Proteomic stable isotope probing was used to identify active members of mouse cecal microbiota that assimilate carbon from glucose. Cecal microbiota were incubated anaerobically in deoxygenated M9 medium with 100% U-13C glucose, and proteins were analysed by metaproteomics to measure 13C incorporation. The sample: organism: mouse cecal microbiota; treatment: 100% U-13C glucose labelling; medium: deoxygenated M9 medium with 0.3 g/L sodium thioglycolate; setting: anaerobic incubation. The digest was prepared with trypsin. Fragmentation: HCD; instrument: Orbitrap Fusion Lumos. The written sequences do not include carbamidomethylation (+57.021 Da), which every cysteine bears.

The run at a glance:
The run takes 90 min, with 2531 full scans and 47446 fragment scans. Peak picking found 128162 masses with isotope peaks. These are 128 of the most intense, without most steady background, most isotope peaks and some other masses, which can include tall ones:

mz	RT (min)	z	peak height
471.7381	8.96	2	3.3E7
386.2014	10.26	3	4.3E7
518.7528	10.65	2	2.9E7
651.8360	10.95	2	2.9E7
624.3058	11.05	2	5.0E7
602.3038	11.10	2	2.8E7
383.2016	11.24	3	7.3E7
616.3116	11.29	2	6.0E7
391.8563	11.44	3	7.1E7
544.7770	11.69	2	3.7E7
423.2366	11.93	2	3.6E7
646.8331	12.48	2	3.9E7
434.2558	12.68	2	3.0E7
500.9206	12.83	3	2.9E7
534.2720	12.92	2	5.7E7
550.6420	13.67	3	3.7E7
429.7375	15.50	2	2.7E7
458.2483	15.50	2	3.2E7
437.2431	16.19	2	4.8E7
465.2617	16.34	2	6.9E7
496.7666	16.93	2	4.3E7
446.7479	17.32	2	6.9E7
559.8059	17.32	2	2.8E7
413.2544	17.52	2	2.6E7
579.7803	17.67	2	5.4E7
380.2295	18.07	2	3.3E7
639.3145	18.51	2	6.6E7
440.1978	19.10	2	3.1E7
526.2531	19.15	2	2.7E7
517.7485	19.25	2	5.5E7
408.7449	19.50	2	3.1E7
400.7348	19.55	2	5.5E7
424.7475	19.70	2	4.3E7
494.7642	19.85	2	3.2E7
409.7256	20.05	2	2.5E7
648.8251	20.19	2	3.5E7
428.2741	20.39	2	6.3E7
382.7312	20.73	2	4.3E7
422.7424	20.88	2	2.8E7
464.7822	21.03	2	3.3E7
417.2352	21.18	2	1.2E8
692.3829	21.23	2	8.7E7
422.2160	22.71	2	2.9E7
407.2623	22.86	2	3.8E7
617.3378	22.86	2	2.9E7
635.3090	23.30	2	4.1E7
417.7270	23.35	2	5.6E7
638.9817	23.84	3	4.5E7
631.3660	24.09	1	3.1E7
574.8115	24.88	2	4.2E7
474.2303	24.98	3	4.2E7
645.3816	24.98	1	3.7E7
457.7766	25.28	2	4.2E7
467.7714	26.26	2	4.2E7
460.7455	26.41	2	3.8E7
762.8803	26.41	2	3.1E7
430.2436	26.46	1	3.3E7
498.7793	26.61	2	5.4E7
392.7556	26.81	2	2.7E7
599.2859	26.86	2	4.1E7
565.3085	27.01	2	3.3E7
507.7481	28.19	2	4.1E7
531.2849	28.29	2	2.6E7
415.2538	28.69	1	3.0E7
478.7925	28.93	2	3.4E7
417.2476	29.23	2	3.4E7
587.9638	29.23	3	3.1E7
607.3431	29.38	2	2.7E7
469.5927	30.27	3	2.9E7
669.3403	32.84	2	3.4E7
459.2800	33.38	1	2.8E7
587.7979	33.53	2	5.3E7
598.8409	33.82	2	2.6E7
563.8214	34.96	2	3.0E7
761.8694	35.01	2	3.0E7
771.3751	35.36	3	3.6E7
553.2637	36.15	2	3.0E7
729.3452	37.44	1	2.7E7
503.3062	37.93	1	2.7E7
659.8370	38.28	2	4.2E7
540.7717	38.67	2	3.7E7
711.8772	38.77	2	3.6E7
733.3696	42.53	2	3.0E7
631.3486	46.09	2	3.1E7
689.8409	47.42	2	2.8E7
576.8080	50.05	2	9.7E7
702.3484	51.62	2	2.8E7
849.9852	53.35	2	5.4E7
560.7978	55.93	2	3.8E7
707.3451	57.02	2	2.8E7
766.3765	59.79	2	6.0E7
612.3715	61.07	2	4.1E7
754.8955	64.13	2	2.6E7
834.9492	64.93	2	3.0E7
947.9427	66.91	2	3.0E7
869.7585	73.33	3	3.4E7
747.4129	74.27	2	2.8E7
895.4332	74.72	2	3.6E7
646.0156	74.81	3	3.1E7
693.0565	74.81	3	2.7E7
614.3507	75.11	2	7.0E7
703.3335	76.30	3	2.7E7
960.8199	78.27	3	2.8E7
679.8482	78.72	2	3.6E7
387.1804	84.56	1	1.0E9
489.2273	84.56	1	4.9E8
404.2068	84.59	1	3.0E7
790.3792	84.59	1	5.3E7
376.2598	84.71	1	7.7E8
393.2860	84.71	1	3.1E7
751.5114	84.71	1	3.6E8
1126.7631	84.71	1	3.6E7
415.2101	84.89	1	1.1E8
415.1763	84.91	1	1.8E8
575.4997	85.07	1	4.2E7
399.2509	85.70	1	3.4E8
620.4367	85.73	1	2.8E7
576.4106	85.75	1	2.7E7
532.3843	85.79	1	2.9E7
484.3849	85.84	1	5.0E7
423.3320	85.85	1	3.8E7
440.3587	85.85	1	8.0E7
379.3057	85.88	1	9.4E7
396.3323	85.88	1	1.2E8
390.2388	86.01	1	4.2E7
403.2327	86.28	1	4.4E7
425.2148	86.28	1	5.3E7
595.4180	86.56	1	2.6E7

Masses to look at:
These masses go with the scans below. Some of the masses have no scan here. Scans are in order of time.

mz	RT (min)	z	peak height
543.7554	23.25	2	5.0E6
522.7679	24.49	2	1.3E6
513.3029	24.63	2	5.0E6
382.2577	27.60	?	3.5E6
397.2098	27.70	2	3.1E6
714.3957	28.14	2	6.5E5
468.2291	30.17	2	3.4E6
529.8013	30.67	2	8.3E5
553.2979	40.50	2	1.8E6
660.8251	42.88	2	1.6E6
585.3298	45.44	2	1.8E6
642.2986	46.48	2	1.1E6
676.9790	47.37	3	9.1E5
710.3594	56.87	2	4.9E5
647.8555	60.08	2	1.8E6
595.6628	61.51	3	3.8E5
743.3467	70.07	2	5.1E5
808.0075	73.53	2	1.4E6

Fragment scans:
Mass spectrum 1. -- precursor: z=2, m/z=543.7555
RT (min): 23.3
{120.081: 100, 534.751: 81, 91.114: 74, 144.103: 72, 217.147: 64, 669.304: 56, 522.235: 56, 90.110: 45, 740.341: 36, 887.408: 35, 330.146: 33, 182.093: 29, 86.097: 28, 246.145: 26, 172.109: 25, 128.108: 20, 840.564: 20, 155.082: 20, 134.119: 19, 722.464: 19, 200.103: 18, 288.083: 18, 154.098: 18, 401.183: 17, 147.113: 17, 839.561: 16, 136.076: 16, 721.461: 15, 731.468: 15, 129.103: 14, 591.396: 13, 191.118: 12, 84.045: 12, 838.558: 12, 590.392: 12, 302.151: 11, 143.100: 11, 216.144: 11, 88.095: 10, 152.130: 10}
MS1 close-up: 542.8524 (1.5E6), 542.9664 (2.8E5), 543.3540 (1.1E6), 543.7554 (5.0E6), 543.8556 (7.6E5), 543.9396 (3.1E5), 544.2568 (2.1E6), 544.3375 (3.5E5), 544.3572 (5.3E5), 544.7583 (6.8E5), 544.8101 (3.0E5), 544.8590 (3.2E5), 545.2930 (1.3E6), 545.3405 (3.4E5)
Top candidate: QAFAFGCGTK
P(correct): 99%
Peak labels: 147.113 y1 | 522.235 y5 | 669.304 y6 | 740.341 y7 | 887.408 y8 | 200.103 b2 | 129.103 y1-H2O | 182.093 b2-H2O | 330.146 b3-NH3 | 401.183 b4-NH3 | 172.109 a2 | 534.751 precursor-H2O²⁺ | 84.045 Imm-Q-NH3 | 120.081 Imm-F

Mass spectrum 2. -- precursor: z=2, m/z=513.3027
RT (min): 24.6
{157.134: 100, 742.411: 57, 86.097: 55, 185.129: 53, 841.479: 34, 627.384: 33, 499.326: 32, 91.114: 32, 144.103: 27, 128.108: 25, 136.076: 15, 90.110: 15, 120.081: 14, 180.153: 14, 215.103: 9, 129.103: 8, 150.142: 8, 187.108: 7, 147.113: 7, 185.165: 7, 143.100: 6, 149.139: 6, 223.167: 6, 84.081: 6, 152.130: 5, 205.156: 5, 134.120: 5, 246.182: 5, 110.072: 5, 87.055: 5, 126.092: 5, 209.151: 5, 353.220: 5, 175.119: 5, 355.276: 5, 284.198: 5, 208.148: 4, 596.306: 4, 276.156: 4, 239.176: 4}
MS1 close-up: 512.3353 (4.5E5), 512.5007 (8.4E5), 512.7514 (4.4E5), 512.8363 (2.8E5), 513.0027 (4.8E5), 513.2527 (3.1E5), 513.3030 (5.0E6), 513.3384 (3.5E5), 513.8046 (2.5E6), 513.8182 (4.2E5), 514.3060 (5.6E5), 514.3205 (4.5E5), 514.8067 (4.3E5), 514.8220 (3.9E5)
Top candidate: ALVDGAPGVVK
P(correct): 99%
Peak labels: 147.113 y1 | 246.182 y2 | 499.326 y5 | 627.384 y7 | 742.411 y8 | 841.479 y9 | 185.129 b2 | 284.198 b3 | 129.103 y1-H2O | 157.134 a2 | 187.108 internal VD-CO | 215.103 internal VD | 353.220 internal PGVV | 84.081 Imm-K-NH3 | 86.097 Imm-L/I

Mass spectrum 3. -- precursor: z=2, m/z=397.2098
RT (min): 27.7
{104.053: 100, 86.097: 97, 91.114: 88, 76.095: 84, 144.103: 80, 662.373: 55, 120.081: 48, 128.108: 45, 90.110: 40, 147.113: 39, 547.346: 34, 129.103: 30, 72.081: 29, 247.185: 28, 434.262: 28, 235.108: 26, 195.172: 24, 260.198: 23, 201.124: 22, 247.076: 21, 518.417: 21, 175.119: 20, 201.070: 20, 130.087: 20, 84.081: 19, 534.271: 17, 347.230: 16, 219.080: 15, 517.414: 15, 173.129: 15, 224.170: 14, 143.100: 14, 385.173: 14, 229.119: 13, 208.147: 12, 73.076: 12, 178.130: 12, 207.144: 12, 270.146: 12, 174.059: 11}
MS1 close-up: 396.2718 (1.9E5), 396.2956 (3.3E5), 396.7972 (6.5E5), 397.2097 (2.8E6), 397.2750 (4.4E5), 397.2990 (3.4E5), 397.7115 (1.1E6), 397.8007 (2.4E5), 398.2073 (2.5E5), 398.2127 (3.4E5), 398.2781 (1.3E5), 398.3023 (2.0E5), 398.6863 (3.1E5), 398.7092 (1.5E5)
Top candidate: MDLSSLK
P(correct): 99%
Peak labels: 147.113 y1 | 260.198 y2 | 347.230 y3 | 434.262 y4 | 547.346 y5 | 662.373 y6 | 247.076 b2 | 129.103 y1-H2O | 130.087 y1-NH3 | 219.080 a2 | 84.081 Imm-K-NH3 | 86.097 Imm-L/I | 104.053 Imm-M

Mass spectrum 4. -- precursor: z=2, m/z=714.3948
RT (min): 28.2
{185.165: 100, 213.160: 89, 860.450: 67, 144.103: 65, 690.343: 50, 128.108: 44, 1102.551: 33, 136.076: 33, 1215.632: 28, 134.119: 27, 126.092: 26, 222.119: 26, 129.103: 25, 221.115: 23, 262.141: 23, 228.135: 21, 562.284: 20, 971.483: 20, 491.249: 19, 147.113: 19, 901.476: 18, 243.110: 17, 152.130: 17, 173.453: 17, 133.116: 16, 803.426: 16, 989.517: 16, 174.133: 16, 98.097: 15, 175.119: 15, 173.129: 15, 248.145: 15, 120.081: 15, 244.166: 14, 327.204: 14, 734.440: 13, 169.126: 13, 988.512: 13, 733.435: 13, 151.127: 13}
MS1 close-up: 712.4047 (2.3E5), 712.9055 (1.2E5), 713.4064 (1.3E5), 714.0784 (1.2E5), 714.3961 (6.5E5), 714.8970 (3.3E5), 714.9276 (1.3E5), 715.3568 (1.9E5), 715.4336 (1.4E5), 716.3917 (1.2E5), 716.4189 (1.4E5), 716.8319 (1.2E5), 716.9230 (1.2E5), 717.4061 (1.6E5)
Top candidate: IVINQGLGAATQDK
P(correct): 99%
Peak labels: 147.113 y1 | 262.141 y2 | 491.249 y4 | 562.284 y5 | 690.343 y7 | 803.426 y8 | 860.450 y9 | 988.512 y10 | 1102.551 y11 | 1215.632 y12 | 213.160 b2 | 129.103 y1-H2O | 971.483 y10-NH3 | 185.165 a2 | 228.135 internal IN | 243.110 internal NQ | 327.204 internal VIN | 989.517 y10 13C

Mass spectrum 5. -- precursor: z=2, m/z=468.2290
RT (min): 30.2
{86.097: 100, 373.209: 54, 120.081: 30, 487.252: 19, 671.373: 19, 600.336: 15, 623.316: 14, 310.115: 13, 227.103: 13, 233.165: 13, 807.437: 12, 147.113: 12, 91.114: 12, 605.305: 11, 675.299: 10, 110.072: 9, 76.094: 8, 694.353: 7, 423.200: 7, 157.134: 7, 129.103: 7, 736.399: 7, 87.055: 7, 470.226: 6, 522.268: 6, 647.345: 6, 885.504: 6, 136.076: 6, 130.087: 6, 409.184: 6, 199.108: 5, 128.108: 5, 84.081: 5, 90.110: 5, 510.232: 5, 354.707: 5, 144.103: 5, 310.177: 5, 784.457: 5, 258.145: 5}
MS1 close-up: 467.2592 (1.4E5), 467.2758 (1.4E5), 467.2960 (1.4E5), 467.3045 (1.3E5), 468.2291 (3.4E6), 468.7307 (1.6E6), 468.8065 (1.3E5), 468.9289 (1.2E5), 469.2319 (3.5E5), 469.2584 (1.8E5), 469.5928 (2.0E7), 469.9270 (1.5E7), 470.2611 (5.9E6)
Top candidate: FLDSYYK
P(correct): 40%
Other candidates: something else (60%)
Peak labels: 147.113 y1 | 310.177 y2 | 675.299 y5 | 129.103 y1-H2O | 130.087 y1-NH3 | 233.165 a2 | 84.081 Imm-K-NH3 | 86.097 Imm-L/I | 120.081 Imm-F | 136.076 Imm-Y

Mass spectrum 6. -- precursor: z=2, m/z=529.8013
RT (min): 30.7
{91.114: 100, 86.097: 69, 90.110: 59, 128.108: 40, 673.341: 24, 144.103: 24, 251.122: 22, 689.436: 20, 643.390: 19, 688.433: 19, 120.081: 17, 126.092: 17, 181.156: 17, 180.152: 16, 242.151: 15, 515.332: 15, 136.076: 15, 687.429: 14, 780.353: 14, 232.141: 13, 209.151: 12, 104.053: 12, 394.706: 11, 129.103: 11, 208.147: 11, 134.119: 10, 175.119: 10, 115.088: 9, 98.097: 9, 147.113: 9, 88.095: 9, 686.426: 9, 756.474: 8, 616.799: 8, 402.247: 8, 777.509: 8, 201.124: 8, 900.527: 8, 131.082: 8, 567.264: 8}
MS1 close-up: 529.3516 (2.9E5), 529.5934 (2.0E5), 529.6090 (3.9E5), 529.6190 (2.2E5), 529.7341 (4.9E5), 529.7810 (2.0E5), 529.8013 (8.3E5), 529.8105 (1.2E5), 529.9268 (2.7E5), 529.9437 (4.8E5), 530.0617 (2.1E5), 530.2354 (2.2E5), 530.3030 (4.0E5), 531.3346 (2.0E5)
Top candidate: GTGSLQLNLR
P(correct): 99%
Peak labels: 175.119 y1 | 402.247 y3 | 515.332 y4 | 643.390 y5 | 756.474 y6 | 900.527 y8 | 131.082 a2 | 86.097 Imm-L/I

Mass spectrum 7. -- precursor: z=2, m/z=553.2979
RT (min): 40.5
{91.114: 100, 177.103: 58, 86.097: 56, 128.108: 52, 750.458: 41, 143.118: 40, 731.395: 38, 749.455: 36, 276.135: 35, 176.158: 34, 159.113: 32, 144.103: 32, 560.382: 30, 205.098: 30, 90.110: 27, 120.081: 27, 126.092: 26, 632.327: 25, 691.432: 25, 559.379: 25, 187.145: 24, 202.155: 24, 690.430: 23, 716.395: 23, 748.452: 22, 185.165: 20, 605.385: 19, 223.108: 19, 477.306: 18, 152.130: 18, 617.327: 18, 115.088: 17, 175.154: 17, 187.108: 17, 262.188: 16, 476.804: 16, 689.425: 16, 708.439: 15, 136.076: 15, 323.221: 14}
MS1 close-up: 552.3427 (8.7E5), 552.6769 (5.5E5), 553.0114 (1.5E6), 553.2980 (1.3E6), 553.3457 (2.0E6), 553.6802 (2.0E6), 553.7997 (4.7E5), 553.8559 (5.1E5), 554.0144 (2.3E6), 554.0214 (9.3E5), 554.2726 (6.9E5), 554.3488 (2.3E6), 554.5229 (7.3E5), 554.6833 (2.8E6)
Top candidate: GFAVVADEIGK
P(correct): 90%
Peak labels: 632.327 y6 | 731.395 y7 | 205.098 b2 | 276.135 b3 | 187.108 y2-NH3 | 177.103 a2 | 86.097 Imm-L/I | 120.081 Imm-F

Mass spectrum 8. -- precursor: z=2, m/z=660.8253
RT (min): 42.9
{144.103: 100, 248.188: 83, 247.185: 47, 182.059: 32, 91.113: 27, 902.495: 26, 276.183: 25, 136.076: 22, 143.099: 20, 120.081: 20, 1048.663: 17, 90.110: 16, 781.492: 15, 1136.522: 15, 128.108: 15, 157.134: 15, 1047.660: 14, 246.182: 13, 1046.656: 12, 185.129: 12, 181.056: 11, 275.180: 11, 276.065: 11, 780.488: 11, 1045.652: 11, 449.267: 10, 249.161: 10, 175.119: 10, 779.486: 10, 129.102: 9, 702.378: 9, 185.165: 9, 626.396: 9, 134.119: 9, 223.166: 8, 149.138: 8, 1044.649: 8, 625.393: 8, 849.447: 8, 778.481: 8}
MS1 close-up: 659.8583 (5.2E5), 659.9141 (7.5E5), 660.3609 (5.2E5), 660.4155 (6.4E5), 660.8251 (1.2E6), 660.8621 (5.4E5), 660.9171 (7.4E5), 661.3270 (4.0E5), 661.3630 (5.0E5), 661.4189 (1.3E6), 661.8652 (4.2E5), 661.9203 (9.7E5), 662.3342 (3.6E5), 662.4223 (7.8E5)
Top candidate: IAGDDFDEAIVR
P(correct): 65%
Other candidates: IAGDDFDEALVR (25%)
I/L variants: identical fragment masses.
Peak labels under the best match: 175.119 y1 | 702.378 y6 | 849.447 y7 | 1136.522 y10 | 185.129 b2 | 157.134 a2 | 120.081 Imm-F

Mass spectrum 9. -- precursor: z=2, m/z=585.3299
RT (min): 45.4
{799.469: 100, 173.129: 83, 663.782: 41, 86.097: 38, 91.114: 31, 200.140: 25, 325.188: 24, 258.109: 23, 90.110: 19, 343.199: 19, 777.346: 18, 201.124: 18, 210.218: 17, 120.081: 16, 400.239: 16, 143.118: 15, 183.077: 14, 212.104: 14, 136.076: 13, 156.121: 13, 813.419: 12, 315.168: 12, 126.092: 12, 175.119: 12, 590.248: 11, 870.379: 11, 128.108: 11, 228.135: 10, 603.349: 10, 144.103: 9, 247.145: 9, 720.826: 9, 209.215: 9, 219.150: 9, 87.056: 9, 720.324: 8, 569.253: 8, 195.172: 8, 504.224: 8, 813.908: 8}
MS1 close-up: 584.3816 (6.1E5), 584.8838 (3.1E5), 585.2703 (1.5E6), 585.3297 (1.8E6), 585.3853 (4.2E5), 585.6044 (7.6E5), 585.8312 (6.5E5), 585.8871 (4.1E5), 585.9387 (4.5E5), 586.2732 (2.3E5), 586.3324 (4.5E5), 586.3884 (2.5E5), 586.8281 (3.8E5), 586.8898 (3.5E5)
Top candidate: EAGIPVILSDR
P(correct): 90%
Peak labels: 175.119 y1 | 603.349 y5 | 799.469 y7 | 400.239 y7²⁺ | 258.109 b3 | 343.199 y6-NH3²⁺ | 183.077 b2-H2O | 86.097 Imm-L/I

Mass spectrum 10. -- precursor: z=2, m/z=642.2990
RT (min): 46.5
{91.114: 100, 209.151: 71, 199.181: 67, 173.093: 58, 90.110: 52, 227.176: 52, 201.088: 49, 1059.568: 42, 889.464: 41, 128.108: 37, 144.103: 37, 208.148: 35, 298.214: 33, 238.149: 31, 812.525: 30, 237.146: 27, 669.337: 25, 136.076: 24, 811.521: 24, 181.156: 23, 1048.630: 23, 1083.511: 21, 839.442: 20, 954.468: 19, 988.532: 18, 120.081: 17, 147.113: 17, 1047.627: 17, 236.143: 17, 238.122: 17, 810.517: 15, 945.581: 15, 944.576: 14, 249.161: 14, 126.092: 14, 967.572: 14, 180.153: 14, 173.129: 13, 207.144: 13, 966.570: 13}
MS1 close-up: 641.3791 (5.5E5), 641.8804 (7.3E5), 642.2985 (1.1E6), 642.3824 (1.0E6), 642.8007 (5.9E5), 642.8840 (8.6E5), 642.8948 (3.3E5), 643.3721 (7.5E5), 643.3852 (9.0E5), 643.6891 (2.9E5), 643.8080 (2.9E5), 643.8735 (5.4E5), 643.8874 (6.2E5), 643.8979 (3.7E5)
Top candidate: AEEDGLNFNFK
P(correct): 99%
Peak labels: 147.113 y1 | 669.337 y5 | 839.442 y7 | 954.468 y8 | 1083.511 y9 | 201.088 b2 | 173.093 a2 | 120.081 Imm-F

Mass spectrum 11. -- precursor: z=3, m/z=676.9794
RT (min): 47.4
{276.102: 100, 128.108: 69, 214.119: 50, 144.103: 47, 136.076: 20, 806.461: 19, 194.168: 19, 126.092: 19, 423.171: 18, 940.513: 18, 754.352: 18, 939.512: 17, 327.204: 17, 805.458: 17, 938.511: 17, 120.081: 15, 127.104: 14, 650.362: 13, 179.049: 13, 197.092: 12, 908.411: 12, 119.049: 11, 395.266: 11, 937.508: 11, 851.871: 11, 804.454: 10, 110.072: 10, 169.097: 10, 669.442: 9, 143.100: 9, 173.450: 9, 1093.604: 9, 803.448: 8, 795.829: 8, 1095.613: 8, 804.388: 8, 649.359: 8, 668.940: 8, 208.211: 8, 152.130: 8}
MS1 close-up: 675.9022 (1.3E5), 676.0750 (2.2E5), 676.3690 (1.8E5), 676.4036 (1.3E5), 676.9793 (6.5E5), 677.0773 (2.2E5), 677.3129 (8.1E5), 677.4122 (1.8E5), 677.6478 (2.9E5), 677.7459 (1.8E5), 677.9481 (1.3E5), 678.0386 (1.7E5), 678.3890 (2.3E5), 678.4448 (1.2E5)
Top candidate: VNLIGEHTDYNGGHVFPC
P(correct): 90%
Peak labels: 179.049 y1 | 276.102 y2 | 423.171 y3 | 851.871 y15²⁺ | 908.411 y16²⁺ | 214.119 b2 | 327.204 b3 | 754.352 b14²⁺ | 197.092 b2-NH3 | 110.072 Imm-H | 120.081 Imm-F | 136.076 Imm-Y

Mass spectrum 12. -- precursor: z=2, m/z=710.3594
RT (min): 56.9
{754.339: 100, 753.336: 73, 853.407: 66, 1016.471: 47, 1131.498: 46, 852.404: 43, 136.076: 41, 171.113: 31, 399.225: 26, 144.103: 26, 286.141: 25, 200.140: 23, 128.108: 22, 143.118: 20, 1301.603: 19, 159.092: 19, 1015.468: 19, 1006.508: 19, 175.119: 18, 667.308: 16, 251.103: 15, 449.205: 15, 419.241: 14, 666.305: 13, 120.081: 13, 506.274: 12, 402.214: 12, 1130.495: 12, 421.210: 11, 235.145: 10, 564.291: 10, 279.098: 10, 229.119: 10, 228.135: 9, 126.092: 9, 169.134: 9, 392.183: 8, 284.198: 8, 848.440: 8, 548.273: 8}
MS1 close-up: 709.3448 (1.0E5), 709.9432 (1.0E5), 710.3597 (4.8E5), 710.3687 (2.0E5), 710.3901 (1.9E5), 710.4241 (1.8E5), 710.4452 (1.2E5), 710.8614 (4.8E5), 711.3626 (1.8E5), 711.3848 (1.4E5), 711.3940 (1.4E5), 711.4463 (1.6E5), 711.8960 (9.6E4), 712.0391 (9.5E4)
Top candidate: NLWGTANVFGNAR
P(correct): 90%
Peak labels: 175.119 y1 | 564.291 y5 | 848.440 y8 | 1006.508 y10 | 228.135 b2 | 200.140 a2 | 120.081 Imm-F | 159.092 Imm-W

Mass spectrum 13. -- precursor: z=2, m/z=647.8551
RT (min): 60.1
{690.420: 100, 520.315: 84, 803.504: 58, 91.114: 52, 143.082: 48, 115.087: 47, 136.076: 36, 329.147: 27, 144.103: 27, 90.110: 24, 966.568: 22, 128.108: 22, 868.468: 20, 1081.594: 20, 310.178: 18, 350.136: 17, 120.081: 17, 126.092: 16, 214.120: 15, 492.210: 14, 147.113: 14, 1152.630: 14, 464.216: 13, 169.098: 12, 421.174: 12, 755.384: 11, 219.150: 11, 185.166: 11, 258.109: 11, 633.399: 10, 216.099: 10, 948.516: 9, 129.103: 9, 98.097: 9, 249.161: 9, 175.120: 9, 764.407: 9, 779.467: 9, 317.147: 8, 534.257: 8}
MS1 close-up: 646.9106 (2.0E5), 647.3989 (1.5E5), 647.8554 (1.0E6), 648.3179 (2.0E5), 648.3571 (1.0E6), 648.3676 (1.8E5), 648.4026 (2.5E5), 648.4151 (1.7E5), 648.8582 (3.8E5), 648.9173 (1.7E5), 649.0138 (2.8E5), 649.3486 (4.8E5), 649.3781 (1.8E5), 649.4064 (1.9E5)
Top candidate: AAADYLGLPLYK
P(correct): 99%
Peak labels: 147.113 y1 | 310.178 y2 | 520.315 y4 | 633.399 y5 | 690.420 y6 | 803.504 y7 | 966.568 y8 | 1081.594 y9 | 1152.630 y10 | 143.082 b2 | 214.120 b3 | 329.147 b4 | 492.210 b5 | 129.103 y1-H2O | 115.087 a2 | 464.216 a5 | 258.109 internal AAD | 350.136 internal ADY | 421.174 internal AADY | 136.076 Imm-Y

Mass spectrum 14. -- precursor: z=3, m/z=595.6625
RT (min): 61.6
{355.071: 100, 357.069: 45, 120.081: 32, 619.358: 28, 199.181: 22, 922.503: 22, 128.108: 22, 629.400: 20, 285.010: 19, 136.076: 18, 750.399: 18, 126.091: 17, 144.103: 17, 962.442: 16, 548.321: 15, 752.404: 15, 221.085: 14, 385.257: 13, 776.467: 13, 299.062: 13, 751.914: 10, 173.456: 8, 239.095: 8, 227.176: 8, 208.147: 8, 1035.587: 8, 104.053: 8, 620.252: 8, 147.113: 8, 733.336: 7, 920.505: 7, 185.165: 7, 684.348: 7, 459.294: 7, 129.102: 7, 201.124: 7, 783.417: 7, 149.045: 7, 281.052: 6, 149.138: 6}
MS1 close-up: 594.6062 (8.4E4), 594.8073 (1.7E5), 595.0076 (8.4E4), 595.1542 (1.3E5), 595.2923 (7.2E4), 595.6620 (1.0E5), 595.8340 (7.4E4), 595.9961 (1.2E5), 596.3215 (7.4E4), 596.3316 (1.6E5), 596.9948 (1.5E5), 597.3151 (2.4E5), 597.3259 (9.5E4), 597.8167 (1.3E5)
Top candidate: ITGHTELIGLMAYPIR
P(correct): 90%
Peak labels: 385.257 y3 | 548.321 y4 | 619.358 y5 | 750.399 y6 | 920.505 y8 | 922.503 b9 | 1035.587 b10 | 104.053 Imm-M | 136.076 Imm-Y

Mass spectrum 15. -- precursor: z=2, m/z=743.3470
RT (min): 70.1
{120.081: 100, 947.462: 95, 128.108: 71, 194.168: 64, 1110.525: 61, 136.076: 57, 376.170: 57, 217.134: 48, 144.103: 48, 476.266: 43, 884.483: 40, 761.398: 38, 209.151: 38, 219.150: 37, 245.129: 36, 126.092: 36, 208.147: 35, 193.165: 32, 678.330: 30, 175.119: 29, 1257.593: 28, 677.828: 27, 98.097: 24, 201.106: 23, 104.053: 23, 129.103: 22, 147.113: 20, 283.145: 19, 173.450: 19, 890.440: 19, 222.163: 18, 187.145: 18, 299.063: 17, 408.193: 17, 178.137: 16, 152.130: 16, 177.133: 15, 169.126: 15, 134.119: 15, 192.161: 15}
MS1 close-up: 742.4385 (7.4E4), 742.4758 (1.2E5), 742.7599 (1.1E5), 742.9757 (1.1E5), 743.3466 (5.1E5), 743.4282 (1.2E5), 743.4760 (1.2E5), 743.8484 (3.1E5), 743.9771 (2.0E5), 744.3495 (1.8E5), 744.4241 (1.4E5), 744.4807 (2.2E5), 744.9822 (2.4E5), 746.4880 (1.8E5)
Top candidate: MPFYGEGLDGLMR
P(correct): 99%
Peak labels: 175.119 y1 | 476.266 y4 | 761.398 y7 | 890.440 y8 | 947.462 y9 | 1110.525 y10 | 1257.593 y11 | 677.828 y12²⁺ | 376.170 b3 | 201.106 a2 | 217.134 internal PF-CO | 245.129 internal PF | 408.193 internal PFY | 104.053 Imm-M | 120.081 Imm-F | 136.076 Imm-Y | 678.330 y12²⁺ 13C

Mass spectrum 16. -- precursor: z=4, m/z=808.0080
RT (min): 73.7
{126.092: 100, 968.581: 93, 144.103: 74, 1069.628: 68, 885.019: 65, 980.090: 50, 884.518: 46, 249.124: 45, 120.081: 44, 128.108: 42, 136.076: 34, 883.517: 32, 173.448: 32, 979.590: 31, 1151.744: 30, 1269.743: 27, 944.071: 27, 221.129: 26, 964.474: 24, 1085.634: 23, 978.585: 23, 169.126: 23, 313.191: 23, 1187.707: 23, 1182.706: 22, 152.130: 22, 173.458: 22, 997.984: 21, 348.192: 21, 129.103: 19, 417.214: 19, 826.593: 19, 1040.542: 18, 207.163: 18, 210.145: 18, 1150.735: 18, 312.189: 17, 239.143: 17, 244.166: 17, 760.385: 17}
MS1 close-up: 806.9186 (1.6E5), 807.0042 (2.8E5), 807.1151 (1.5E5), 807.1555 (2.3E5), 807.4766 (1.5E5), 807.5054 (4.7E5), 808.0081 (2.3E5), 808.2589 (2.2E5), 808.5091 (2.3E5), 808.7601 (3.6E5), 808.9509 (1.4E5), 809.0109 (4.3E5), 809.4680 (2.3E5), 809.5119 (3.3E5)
Top candidate: none found

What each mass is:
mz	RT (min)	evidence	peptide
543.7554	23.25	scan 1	QAFAFGCGTK
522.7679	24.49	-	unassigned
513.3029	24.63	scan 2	ALVDGAPGVVK
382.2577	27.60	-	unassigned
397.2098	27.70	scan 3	MDLSSLK
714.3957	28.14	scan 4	IVINQGLGAATQDK
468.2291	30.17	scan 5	FLDSYYK (only a guess)
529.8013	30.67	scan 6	GTGSLQLNLR
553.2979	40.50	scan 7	GFAVVADEIGK
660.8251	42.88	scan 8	IAGDDFDEAIVR (I or L uncertain)
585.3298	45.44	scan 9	EAGIPVILSDR
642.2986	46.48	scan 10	AEEDGLNFNFK
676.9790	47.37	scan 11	VNLIGEHTDYNGGHVFPC
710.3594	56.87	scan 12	NLWGTANVFGNAR
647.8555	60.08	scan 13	AAADYLGLPLYK
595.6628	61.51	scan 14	ITGHTELIGLMAYPIR
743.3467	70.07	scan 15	MPFYGEGLDGLMR
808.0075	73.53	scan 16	unassigned